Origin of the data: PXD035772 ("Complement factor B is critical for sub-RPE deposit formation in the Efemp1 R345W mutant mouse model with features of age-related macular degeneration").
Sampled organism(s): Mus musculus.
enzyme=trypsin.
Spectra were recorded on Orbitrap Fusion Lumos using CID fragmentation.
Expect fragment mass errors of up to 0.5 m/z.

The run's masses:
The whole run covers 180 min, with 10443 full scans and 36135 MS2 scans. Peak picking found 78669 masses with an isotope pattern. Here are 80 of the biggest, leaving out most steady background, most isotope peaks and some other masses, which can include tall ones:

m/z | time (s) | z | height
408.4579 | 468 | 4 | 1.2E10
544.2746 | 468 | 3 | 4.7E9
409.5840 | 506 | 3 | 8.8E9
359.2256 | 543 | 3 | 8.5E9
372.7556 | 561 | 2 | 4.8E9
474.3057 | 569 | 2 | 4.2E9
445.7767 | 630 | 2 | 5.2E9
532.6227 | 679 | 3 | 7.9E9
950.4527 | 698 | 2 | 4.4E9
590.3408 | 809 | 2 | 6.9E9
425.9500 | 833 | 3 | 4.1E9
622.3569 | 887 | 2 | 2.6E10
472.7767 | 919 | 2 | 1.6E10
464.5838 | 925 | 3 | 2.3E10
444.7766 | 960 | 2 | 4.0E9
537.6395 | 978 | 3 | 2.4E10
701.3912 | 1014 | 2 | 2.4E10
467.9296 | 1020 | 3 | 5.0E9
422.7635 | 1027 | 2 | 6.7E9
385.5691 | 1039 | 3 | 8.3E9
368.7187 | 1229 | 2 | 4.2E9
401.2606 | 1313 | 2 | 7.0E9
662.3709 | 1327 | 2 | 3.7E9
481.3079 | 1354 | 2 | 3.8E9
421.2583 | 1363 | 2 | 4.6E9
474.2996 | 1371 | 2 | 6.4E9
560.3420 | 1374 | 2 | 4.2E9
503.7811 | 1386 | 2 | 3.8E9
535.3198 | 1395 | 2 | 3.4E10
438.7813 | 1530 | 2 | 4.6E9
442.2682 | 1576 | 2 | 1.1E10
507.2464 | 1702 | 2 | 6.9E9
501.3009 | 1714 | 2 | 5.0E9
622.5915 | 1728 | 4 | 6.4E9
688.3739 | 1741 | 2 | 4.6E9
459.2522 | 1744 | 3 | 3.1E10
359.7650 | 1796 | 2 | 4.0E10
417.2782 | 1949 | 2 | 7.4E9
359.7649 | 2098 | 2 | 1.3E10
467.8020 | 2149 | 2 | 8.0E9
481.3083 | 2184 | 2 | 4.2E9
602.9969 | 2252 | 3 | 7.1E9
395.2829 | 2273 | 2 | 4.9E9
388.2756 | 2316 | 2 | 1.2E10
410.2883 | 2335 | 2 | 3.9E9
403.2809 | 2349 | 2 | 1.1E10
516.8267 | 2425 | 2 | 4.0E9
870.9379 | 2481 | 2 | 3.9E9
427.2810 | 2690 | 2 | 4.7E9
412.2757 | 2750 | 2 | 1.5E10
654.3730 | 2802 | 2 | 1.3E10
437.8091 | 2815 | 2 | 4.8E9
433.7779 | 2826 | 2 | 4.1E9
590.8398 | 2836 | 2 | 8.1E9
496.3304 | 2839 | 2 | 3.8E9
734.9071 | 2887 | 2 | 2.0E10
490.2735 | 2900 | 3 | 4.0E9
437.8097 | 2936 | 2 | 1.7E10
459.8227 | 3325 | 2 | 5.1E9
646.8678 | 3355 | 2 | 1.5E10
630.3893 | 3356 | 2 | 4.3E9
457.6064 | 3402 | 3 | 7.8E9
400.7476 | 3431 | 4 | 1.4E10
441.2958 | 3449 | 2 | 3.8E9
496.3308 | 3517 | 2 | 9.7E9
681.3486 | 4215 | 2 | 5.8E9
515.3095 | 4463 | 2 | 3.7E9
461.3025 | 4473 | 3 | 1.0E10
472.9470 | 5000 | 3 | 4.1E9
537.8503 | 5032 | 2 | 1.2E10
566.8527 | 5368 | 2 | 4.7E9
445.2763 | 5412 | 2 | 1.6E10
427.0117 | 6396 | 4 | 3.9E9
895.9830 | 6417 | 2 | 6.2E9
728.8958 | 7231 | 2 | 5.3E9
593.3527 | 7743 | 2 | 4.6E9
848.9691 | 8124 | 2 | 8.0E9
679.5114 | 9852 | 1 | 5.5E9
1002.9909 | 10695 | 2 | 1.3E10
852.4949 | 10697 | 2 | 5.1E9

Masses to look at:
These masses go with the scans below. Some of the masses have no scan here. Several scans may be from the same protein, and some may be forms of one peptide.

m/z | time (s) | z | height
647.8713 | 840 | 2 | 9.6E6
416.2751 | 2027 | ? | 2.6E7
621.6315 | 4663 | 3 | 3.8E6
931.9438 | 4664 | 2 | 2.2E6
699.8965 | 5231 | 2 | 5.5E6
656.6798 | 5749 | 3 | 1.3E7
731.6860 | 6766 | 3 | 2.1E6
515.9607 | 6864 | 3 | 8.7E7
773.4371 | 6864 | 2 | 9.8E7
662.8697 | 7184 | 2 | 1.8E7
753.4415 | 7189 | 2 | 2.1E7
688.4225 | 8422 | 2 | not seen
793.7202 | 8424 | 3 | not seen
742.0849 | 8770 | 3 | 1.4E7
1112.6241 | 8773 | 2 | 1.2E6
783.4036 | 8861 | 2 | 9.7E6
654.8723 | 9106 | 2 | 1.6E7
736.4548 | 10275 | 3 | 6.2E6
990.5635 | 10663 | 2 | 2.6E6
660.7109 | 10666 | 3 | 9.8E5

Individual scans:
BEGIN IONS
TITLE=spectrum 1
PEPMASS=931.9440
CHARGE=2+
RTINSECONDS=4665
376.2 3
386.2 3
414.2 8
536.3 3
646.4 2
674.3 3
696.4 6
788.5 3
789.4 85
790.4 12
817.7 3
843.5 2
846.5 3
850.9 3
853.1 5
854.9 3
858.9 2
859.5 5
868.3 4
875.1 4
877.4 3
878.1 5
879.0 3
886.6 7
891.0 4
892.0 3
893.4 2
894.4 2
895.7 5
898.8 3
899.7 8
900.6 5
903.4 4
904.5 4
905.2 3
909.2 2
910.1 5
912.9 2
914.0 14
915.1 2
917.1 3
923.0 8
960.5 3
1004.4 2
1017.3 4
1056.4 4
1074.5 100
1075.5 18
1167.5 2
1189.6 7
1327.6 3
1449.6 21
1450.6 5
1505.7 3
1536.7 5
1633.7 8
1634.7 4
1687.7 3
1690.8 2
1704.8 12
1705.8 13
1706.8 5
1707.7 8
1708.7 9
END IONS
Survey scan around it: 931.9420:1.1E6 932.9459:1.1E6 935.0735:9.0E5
Peptide: [TMT6plex]-PSPYDGGTYC[Carbamidomethyl]C[Carbamidomethyl]K[TMT6plex] - very high, 99%
Source protein: Myosin-binding protein C, slow-type (Mybpc1, A0A571BEN1)
What each peak is: 376.2 = y1, 536.3 = y2, 696.4 = y3, 859.5 = y4, 960.5 = y5, 1074.5 = y7, 1189.6 = y8, 1449.6 = y10, 1536.7 = y11, 414.2 = b2, 674.3 = b4, 789.4 = b5, 846.5 = b6, 903.4 = b7, 1004.4 = b8, 1167.5 = b9, 1327.6 = b10, 386.2 = a2, 646.4 = a4, 923.0 = precursor-H2O++, 790.4 = b5 13C, 1075.5 = y7 13C, 1450.6 = y10 13C

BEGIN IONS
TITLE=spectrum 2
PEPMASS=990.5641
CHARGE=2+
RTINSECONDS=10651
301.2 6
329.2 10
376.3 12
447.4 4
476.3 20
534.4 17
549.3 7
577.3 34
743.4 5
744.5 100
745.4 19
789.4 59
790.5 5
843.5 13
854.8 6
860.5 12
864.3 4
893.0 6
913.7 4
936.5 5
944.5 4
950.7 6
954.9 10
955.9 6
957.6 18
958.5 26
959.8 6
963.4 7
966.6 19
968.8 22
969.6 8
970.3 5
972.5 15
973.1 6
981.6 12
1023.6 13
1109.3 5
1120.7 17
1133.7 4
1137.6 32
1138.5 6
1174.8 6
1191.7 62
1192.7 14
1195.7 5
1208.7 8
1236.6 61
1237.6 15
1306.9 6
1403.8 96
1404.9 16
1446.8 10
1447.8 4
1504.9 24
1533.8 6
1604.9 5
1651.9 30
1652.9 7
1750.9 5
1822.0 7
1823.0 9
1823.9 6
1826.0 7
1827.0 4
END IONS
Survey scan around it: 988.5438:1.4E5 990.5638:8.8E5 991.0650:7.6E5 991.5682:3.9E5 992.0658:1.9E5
Peptide: [TMT6plex]-VFTPDAYNVPLSAK[TMT6plex] - very high, 99%
Source protein: Myosin-binding protein C, slow-type (Mybpc1, A0A571BEN1)
What each peak is: 376.3 = y1, 447.4 = y2, 534.4 = y3, 744.5 = y5, 843.5 = y6, 957.6 = y7, 1120.7 = y8, 1191.7 = y9, 1306.9 = y10, 1403.8 = y11, 1504.9 = y12, 1651.9 = y13, 329.2 = b1, 476.3 = b2, 577.3 = b3, 789.4 = b5, 860.5 = b6, 1023.6 = b7, 1137.6 = b8, 1236.6 = b9, 1446.8 = b11, 1533.8 = b12, 1604.9 = b13, 1174.8 = y9-NH3, 301.2 = a1, 549.3 = a3, 1208.7 = a9, 981.6 = precursor-H2O++, 745.4 = y5 13C, 790.5 = b5 13C, 1138.5 = b8 13C, 1192.7 = y9 13C, 1237.6 = b9 13C, 1404.9 = y11 13C, 1447.8 = b11 13C, 1652.9 = y13 13C

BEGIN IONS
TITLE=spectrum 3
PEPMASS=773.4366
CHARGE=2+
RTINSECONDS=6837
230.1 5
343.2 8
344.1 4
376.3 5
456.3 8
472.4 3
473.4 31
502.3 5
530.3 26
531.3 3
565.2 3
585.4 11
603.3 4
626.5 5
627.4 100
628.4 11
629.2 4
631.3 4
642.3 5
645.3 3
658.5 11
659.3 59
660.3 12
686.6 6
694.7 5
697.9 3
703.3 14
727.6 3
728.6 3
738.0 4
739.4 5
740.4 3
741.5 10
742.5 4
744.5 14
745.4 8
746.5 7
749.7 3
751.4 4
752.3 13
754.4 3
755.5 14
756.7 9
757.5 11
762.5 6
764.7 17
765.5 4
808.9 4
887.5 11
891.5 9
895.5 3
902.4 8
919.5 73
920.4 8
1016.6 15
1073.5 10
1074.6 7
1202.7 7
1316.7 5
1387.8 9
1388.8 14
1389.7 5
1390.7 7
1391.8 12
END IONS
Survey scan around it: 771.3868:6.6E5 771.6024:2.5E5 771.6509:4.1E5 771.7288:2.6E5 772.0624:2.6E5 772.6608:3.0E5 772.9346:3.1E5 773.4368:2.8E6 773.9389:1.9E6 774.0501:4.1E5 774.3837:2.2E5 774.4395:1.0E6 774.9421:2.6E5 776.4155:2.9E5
Peptide: [TMT6plex]-NGEEIFPGPK[TMT6plex] - very high, 99%
Source protein: Myosin-binding protein C, slow-type (Mybpc1, A0A571BEN1)
What each peak is: 376.3 = y1, 473.4 = y2, 627.4 = y4, 887.5 = y6, 1202.7 = y9, 659.3 = b4, 919.5 = b6, 1073.5 = b8, 456.3 = y2-NH3, 757.5 = y5-NH3, 642.3 = b4-NH3, 754.4 = b5-H2O, 902.4 = b6-NH3, 502.3 = a3, 631.3 = a4, 891.5 = a6, 530.3 = y3 or b3, 1016.6 = y7 or b7, 764.7 = precursor-H2O++, 628.4 = y4 13C, 660.3 = b4 13C, 920.4 = b6 13C, 1074.6 = b8 13C

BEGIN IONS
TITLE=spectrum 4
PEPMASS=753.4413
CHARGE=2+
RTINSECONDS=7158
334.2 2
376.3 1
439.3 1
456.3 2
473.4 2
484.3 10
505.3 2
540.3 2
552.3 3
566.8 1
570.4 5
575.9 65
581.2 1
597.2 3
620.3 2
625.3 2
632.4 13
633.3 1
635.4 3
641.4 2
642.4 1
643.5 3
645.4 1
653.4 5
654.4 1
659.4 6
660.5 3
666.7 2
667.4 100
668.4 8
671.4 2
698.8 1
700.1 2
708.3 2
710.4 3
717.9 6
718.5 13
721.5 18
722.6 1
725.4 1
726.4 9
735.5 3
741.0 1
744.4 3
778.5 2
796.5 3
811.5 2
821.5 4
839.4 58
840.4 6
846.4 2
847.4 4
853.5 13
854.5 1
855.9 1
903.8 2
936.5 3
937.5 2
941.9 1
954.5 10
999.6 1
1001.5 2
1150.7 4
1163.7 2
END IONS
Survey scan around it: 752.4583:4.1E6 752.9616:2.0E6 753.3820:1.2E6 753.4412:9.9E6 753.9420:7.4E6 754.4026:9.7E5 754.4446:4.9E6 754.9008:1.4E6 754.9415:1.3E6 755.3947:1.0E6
Peptide: LEIPVTGEPPPK[TMT6plex] - very high, 99%
Source protein: Myosin-binding protein C, slow-type (Mybpc1, A0A571BEN1)
What each peak is: 570.4 = y3, 667.4 = y4, 796.5 = y5, 853.5 = y6, 954.5 = y7, 1150.7 = y9, 575.9 = y9++, 632.4 = y10++, 552.3 = b5, 653.4 = b6, 710.4 = b7, 839.4 = b8, 635.4 = b6-H2O, 821.5 = b8-H2O, 811.5 = a8, 744.4 = precursor-H2O++, 654.4 = b6 13C, 668.4 = y4 13C, 840.4 = b8 13C, 854.5 = y6 13C

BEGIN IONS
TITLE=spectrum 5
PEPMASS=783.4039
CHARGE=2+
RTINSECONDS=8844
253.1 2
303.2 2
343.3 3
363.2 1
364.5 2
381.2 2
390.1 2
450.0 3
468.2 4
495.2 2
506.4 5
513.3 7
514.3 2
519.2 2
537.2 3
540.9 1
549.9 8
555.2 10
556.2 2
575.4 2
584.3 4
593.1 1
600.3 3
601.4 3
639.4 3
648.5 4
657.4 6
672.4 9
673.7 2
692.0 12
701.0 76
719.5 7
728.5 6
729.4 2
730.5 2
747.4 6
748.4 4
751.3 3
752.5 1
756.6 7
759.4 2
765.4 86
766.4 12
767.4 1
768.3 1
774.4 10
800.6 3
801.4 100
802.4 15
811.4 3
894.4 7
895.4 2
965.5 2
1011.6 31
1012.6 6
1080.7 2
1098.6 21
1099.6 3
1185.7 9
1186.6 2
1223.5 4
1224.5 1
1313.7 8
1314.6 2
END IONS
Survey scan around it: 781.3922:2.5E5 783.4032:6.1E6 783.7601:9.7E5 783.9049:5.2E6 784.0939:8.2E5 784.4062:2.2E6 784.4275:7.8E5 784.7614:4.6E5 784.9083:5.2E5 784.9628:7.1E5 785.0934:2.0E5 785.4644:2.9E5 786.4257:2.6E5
Peptide: [TMT6plex]-LGGGSAEPLSSQSF - very high, 99%
Source protein: Beta-1-syntrophin (Sntb1, Q99L88)
What each peak is: 253.1 = y2, 381.2 = y3, 468.2 = y4, 555.2 = y5, 765.4 = y7, 894.4 = y8, 1223.5 = y13, 343.3 = b1, 601.4 = b5, 672.4 = b6, 801.4 = b7, 1011.6 = b9, 1098.6 = b10, 1185.7 = b11, 1313.7 = b12, 537.2 = y5-H2O, 747.4 = y7-H2O, 584.3 = b5-NH3, 774.4 = precursor-H2O++, 556.2 = y5 13C, 766.4 = y7 13C, 802.4 = b7 13C, 895.4 = y8 13C, 1012.6 = b9 13C, 1099.6 = b10 13C, 1186.6 = b11 13C, 1224.5 = y13 13C, 1314.6 = b12 13C

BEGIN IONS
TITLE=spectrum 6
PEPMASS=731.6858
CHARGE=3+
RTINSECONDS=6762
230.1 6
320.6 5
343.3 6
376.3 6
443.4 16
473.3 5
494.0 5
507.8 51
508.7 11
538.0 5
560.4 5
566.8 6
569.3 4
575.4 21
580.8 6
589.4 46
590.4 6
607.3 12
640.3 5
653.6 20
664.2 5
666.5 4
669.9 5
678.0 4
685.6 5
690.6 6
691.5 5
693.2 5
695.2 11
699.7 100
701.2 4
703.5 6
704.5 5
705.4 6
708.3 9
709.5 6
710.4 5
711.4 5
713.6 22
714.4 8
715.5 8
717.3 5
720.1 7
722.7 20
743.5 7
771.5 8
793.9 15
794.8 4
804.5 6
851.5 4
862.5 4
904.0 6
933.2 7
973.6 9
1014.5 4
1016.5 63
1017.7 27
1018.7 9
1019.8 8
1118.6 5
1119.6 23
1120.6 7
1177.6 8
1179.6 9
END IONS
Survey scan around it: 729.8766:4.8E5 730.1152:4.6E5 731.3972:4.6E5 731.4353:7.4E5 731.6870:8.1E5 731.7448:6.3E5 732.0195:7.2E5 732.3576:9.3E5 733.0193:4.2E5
Peptide: [TMT6plex]-MAHAMNEYPDSC[Carbamidomethyl]AVLVR - very high, 99%
Source protein: Methylthioribulose-1-phosphate dehydratase (Apip, Q9WVQ5)
What each peak is: 717.3 = y6, 804.5 = y7, 1016.5 = y9, 1179.6 = y10, 569.3 = b3, 640.3 = b4, 771.5 = b5, 443.4 = b6++, 1014.5 = b7, 507.8 = b7++, 1177.6 = b8, 589.4 = b8++, 695.2 = b10++, 904.0 = b14++, 1017.7 = y9 13C

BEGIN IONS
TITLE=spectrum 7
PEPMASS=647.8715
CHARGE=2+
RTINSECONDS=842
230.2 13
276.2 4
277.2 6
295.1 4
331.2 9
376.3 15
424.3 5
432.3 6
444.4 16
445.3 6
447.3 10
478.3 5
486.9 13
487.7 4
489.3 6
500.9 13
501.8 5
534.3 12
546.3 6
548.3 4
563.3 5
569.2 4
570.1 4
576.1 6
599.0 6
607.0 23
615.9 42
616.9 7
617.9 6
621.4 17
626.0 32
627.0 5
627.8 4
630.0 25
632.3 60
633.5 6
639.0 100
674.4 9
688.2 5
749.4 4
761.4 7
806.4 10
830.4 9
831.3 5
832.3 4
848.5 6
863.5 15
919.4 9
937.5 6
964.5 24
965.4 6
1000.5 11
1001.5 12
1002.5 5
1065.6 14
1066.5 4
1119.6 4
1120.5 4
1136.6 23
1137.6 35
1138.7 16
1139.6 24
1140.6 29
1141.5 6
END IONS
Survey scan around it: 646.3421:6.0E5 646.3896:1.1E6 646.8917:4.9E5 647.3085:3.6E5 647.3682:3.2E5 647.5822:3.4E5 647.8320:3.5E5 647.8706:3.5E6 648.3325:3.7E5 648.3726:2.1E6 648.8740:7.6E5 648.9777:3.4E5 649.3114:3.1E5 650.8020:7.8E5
Peptide: [TMT6plex]-TTGGQSSAK[TMT6plex] - very high, 99%
Source protein: Myosin-binding protein C, slow-type (Mybpc1, A0A571BEN1)
What each peak is: 376.3 = y1, 447.3 = y2, 534.3 = y3, 621.4 = y4, 749.4 = y5, 806.4 = y6, 863.5 = y7, 964.5 = y8, 331.2 = b1, 432.3 = b2, 489.3 = b3, 546.3 = b4, 674.4 = b5, 761.4 = b6, 848.5 = b7, 919.4 = b8, 830.4 = b7-H2O, 639.0 = precursor-H2O++, 965.4 = y8 13C

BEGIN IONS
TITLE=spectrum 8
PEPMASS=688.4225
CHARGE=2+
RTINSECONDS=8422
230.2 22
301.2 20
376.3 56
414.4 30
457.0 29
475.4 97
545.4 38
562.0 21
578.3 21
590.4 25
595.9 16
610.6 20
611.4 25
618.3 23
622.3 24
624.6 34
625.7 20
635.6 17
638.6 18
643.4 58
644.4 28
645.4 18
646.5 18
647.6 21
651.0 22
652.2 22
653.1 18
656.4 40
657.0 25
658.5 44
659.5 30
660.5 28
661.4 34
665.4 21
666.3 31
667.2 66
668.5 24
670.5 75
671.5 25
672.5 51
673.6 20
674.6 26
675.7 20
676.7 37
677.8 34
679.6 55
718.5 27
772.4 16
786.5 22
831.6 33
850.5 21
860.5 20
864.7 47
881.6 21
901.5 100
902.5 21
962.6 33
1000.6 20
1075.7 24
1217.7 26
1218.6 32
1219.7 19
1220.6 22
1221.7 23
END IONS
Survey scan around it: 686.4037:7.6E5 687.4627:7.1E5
Peptide: [TMT6plex]-ALMLQDVK[TMT6plex] - very high, 99%
Source protein: Neurobeachin (Nbea, Q9EPN1) (or a close relative)
What each peak is: 376.3 = y1, 475.4 = y2, 590.4 = y3, 718.5 = y4, 831.6 = y5, 962.6 = y6, 1075.7 = y7, 301.2 = b1, 414.4 = b2, 545.4 = b3, 658.5 = b4, 786.5 = b5, 901.5 = b6, 1000.6 = b7, 679.6 = precursor-H2O++, 902.5 = b6 13C

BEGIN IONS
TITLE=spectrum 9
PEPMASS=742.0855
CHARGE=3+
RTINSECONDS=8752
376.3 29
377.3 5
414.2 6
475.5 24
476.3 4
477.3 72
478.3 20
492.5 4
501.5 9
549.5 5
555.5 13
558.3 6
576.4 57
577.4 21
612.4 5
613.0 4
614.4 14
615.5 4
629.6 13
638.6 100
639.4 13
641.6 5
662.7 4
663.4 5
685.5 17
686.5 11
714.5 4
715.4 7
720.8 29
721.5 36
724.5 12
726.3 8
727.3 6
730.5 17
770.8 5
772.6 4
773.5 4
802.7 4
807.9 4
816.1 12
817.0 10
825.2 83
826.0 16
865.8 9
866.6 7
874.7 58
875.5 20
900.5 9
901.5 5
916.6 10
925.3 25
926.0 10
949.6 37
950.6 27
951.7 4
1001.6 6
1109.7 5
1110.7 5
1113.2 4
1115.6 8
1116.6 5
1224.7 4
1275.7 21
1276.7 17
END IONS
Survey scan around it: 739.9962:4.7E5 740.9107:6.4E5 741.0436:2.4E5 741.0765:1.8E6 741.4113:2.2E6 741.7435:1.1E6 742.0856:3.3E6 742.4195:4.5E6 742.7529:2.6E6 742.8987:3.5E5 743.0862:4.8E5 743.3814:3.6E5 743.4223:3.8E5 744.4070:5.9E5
Peptide: [TMT6plex]-AITVASQTNC[Carbamidomethyl]PLYVTK[TMT6plex] - very high, 99%
Source protein: Dihydropyrimidinase-related protein 3 (Dpysl3, Q62188)
What each peak is: 376.3 = y1, 477.3 = y2, 576.4 = y3, 949.6 = y6, 475.5 = y6++, 1109.7 = y7, 555.5 = y7++, 612.4 = y8++, 414.2 = b2, 614.4 = b4, 685.5 = b5, 772.6 = b6, 900.5 = b7, 1001.6 = b8, 501.5 = b8++, 1115.6 = b9, 1275.7 = b10, 638.6 = b10++, 825.2 = b13++, 874.7 = b14++, 925.3 = b15++, 629.6 = b10-H2O++, 816.1 = b13-H2O++, 865.8 = b14-H2O++, 377.3 = y1 13C, 478.3 = y2 13C, 577.4 = y3 13C, 615.5 = b4 13C, 901.5 = b7 13C, 950.6 = y6 13C, 1116.6 = b9 13C, 1276.7 = b10 13C

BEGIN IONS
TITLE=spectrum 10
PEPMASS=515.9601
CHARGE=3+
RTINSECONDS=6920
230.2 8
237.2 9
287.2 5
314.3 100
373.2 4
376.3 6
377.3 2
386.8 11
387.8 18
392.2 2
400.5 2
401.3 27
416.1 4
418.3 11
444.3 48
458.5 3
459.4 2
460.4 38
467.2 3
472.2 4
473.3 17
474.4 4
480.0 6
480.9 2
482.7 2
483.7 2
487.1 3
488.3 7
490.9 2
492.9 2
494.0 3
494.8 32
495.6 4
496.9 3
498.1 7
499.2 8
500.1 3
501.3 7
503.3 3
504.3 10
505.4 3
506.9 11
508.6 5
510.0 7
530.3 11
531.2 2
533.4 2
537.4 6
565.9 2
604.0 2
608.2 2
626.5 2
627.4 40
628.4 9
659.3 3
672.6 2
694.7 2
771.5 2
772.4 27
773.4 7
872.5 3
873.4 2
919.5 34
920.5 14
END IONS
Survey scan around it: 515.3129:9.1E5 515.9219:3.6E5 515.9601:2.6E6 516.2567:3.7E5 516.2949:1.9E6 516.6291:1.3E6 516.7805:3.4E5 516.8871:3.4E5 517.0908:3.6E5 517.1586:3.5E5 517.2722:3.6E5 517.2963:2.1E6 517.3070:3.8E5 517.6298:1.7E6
Same neutral mass as scan 3, at another charge. Shared peaks include that scan's b4, b6, y1, y2 and y4.
Peptide: [TMT6plex]-NGEEIFPGPK[TMT6plex] - very high, 99%
Source protein: Myosin-binding protein C, slow-type (Mybpc1, A0A571BEN1)
What each peak is: 376.3 = y1, 473.3 = y2, 237.2 = y2++, 627.4 = y4, 314.3 = y4++, 387.8 = y5++, 444.3 = y6++, 401.3 = b2, 659.3 = b4, 772.4 = b5, 386.8 = b5++, 919.5 = b6, 460.4 = b6++, 537.4 = b8++, 373.2 = a2, 530.3 = b3 or y3, 377.3 = y1 13C, 474.4 = y2 13C, 628.4 = y4 13C, 773.4 = b5 13C, 920.5 = b6 13C

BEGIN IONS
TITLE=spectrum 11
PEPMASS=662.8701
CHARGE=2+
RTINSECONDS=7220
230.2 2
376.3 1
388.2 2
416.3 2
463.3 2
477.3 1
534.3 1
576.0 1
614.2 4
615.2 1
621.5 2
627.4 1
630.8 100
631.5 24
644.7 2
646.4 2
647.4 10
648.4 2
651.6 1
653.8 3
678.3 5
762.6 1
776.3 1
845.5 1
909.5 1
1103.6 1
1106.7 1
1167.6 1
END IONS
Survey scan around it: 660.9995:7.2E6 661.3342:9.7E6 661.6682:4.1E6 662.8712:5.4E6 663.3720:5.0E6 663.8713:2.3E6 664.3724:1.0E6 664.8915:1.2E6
Peptide: [TMT6plex]-WM[Oxidation]DLASK[TMT6plex] - very high, 99%
Source protein: Myosin-binding protein C, slow-type (Mybpc1, A0A571BEN1)
What each peak is: 376.3 = y1, 463.3 = y2, 534.3 = y3, 647.4 = y4, 678.3 = b3, 653.8 = precursor-H2O++, 648.4 = y4 13C

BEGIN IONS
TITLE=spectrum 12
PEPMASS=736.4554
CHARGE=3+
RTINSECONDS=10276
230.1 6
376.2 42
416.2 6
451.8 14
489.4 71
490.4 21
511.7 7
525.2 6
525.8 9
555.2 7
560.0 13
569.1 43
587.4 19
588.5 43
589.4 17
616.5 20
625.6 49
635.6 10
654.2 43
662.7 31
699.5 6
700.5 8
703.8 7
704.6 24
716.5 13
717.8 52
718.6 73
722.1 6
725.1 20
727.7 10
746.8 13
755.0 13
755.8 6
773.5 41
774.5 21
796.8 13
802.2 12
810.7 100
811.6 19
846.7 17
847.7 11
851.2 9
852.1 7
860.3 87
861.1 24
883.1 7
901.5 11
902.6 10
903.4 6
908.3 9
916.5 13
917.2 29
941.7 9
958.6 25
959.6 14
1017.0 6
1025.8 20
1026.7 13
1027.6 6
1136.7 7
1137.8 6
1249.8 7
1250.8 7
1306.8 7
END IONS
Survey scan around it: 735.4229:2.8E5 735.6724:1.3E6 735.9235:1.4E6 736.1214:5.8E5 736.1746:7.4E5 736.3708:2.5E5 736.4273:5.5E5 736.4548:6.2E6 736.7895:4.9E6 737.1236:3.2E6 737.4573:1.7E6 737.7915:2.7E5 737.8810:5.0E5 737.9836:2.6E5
Peptide: [TMT6plex]-K[TMT6plex]PFAFSLGQGQVIK[TMT6plex] - very high, 99%
Source protein: Peptidyl-prolyl cis-trans isomerase FKBP5 (Fkbp5, Q64378)
What each peak is: 376.2 = y1, 489.4 = y2, 588.5 = y3, 716.5 = y4, 773.5 = y5, 901.5 = y6, 958.6 = y7, 587.4 = b1, 416.2 = b3++, 525.2 = b5++, 1136.7 = b6, 569.1 = b6++, 1249.8 = b7, 625.6 = b7++, 1306.8 = b8, 654.2 = b8++, 717.8 = b9++, 746.8 = b10++, 860.3 = b12++, 916.5 = b13++, 699.5 = y4-NH3, 616.5 = b7-H2O++, 851.2 = b12-H2O++, 810.7 = b11++ or y13++, 490.4 = y2 13C, 589.4 = y3 13C, 774.5 = y5 13C, 959.6 = y7 13C, 1137.8 = b6 13C, 1250.8 = b7 13C

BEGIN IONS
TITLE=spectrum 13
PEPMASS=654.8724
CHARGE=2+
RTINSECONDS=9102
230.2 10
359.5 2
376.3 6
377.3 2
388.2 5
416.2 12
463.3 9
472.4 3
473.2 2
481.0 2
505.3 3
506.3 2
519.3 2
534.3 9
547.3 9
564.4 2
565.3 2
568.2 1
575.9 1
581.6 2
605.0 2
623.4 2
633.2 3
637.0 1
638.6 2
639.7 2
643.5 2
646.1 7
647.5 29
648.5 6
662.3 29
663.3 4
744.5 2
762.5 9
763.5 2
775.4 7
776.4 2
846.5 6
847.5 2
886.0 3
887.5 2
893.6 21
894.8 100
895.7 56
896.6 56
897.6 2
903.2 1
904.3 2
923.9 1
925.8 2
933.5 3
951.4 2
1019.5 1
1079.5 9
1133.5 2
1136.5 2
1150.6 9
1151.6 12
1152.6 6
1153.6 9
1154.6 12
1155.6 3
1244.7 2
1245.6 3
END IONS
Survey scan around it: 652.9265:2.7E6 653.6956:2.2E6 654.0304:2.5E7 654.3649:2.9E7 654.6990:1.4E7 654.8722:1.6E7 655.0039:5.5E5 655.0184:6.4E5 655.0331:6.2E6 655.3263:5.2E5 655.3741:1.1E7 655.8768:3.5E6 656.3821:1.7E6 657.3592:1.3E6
Compared with scan 11, this peptide measures about 16.00 Da lighter. Recurring here: that scan's y1, y2, y3 and y4. Shifted by that mass: scan 11's b3 to 662.3.
Peptide: [TMT6plex]-WMDLASK[TMT6plex] - very high, 99%
Source protein: Myosin-binding protein C, slow-type (Mybpc1, A0A571BEN1)
What each peak is: 376.3 = y1, 463.3 = y2, 534.3 = y3, 647.5 = y4, 762.5 = y5, 893.6 = y6, 416.2 = b1, 547.3 = b2, 662.3 = b3, 775.4 = b4, 846.5 = b5, 933.5 = b6, 388.2 = a1, 646.1 = precursor-H2O++, 377.3 = y1 13C, 648.5 = y4 13C, 663.3 = b3 13C, 763.5 = y5 13C, 776.4 = b4 13C, 847.5 = b5 13C

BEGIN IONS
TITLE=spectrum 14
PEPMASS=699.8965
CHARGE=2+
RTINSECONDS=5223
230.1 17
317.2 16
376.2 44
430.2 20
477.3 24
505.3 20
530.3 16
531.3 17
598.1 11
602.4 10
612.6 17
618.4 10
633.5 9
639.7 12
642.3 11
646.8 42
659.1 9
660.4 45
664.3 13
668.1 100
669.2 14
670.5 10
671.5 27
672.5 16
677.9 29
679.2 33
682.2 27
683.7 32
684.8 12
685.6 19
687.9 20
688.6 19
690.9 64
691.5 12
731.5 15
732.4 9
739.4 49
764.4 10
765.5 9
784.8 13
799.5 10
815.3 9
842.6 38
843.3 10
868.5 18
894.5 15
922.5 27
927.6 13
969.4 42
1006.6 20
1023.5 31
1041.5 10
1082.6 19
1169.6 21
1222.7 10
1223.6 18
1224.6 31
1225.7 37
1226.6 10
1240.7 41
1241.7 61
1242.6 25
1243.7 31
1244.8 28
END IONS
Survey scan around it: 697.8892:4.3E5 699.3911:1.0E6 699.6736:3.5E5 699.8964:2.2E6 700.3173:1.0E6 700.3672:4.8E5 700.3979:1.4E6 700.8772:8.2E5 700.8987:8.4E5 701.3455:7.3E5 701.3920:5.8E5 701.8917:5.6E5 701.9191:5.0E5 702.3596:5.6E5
Peptide: [TMT6plex]-SLTEAYEK[TMT6plex] - very high, 99%
Source protein: Dihydropyrimidinase-related protein 3 (Dpysl3, Q62188)
What each peak is: 376.2 = y1, 505.3 = y2, 739.4 = y4, 868.5 = y5, 969.4 = y6, 1082.6 = y7, 317.2 = b1, 430.2 = b2, 531.3 = b3, 660.4 = b4, 731.5 = b5, 894.5 = b6, 1023.5 = b7, 642.3 = b4-H2O, 690.9 = precursor-H2O++, 732.4 = b5 13C

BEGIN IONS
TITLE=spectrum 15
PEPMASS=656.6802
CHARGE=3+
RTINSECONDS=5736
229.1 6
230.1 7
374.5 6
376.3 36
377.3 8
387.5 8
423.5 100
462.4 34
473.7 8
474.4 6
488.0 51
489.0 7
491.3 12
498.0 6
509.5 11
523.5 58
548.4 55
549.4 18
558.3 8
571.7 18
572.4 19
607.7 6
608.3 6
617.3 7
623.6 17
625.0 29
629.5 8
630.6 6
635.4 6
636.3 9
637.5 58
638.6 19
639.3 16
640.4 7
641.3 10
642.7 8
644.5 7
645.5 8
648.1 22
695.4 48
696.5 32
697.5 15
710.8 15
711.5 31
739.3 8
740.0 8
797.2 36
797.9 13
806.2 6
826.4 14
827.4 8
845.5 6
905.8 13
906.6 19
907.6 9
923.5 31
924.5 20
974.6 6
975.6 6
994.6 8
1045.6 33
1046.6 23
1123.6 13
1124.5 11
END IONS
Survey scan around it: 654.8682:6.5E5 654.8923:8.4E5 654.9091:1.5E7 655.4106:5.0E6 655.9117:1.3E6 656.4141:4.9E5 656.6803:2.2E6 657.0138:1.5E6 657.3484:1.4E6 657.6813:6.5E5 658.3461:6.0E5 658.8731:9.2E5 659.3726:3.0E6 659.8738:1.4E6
Peptide: [TMT6plex]-RVGTSDEAPMFGDK[TMT6plex] - very high, 99%
Source protein: Peptidyl-prolyl cis-trans isomerase FKBP5 (Fkbp5, Q64378)
What each peak is: 376.3 = y1, 491.3 = y2, 548.4 = y3, 695.4 = y4, 826.4 = y5, 923.5 = y6, 462.4 = y6++, 994.6 = y7, 498.0 = y7++, 1123.6 = y8, 845.5 = b6, 423.5 = b6++, 974.6 = b7, 488.0 = b7++, 1045.6 = b8, 523.5 = b8++, 571.7 = b9++, 637.5 = b10++, 710.8 = b11++, 739.3 = b12++, 797.2 = b13++, 377.3 = y1 13C, 549.4 = y3 13C, 827.4 = y5 13C, 924.5 = y6 13C, 1046.6 = b8 13C, 1124.5 = y8 13C

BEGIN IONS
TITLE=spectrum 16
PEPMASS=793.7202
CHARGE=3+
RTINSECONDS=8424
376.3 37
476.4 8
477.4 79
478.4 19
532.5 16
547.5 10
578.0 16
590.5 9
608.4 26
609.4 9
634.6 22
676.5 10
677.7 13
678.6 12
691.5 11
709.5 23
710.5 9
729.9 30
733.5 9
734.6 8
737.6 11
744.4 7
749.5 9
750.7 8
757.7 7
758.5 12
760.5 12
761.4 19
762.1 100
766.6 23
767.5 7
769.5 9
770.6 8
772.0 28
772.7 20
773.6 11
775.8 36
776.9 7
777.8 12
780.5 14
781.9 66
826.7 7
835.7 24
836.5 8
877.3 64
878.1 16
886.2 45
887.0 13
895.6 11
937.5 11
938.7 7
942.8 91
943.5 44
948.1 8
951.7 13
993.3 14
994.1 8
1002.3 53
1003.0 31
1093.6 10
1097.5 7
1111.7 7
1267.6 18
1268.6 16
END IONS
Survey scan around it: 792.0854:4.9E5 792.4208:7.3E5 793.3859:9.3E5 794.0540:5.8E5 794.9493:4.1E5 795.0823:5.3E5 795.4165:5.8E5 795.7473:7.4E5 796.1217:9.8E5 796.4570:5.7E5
Peptide: [TMT6plex]-VFAENM[Oxidation]C[Carbamidomethyl]GLSEDATMTK[TMT6plex] as its M+1 isotope - very high, 99%
Source protein: Myosin-binding protein C, slow-type (Mybpc1, A0A571BEN1)
What each peak is: 376.3 = y1, 477.4 = y2, 608.4 = y3, 709.5 = y4, 780.5 = y5, 895.6 = y6, 1111.7 = y8, 476.4 = b2, 676.5 = b4, 937.5 = b6, 1097.5 = b7, 578.0 = b8++, 1267.6 = b9, 634.6 = b9++, 835.7 = b13++, 886.2 = b14++, 951.7 = b15++, 1002.3 = b16++, 1093.6 = y8-H2O, 733.5 = b11-H2O++, 877.3 = b14-H2O++, 547.5 = b3 or y8-H2O++, 478.4 = y2 13C, 609.4 = y3 13C, 710.5 = y4 13C, 938.7 = b6 13C, 1268.6 = b9 13C

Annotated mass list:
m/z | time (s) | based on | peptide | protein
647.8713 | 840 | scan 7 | [TMT6plex]-TTGGQSSAK[TMT6plex] | Mybpc1
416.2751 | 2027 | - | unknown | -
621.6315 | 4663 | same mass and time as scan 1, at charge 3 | [TMT6plex]-PSPYDGGTYC[Carbamidomethyl]C[Carbamidomethyl]K[TMT6plex] | Mybpc1
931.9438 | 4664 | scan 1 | [TMT6plex]-PSPYDGGTYC[Carbamidomethyl]C[Carbamidomethyl]K[TMT6plex] | Mybpc1
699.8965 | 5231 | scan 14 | [TMT6plex]-SLTEAYEK[TMT6plex] | Dpysl3
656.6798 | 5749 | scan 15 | [TMT6plex]-RVGTSDEAPMFGDK[TMT6plex] | Fkbp5
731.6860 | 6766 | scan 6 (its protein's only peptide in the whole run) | [TMT6plex]-MAHAMNEYPDSC[Carbamidomethyl]AVLVR | Apip (rests on one peptide)
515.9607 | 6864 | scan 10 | [TMT6plex]-NGEEIFPGPK[TMT6plex] | Mybpc1
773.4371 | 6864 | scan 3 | [TMT6plex]-NGEEIFPGPK[TMT6plex] | Mybpc1
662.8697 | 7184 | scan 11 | [TMT6plex]-WM[Oxidation]DLASK[TMT6plex] | Mybpc1
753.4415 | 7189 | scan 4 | LEIPVTGEPPPK[TMT6plex] | Mybpc1
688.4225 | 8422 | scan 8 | [TMT6plex]-ALMLQDVK[TMT6plex] | Nbea (or a close relative)
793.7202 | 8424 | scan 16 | [TMT6plex]-VFAENM[Oxidation]C[Carbamidomethyl]GLSEDATMTK[TMT6plex] as its M+1 isotope | Mybpc1
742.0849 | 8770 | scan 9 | [TMT6plex]-AITVASQTNC[Carbamidomethyl]PLYVTK[TMT6plex] | Dpysl3
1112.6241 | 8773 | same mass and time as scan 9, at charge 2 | [TMT6plex]-AITVASQTNC[Carbamidomethyl]PLYVTK[TMT6plex] | Dpysl3
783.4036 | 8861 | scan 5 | [TMT6plex]-LGGGSAEPLSSQSF | Sntb1
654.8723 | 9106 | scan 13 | [TMT6plex]-WMDLASK[TMT6plex] | Mybpc1
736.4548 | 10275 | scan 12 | [TMT6plex]-K[TMT6plex]PFAFSLGQGQVIK[TMT6plex] | Fkbp5
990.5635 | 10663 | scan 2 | [TMT6plex]-VFTPDAYNVPLSAK[TMT6plex] | Mybpc1
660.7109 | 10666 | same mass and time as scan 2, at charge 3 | [TMT6plex]-VFTPDAYNVPLSAK[TMT6plex] | Mybpc1

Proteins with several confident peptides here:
- Scans 1, 2, 3, 4, 7, 10, 11, 13 and 16: 7 peptides of Myosin-binding protein C, slow-type (Mybpc1, A0A571BEN1). These scans cover residues 86-92, 364-373, 404-412, 489-502, 532-543, 974-990 and 1078-1089 of its 1139 residues.
- Scans 9 and 14: 2 peptides of Dihydropyrimidinase-related protein 3 (Dpysl3, Q62188). These scans cover residues 115-122 and 239-254 of its 570 residues.
- Scans 12 and 15: 2 peptides of Peptidyl-prolyl cis-trans isomerase FKBP5 (Fkbp5, Q64378). These scans cover residues 39-52 and 75-88 of its 456 residues.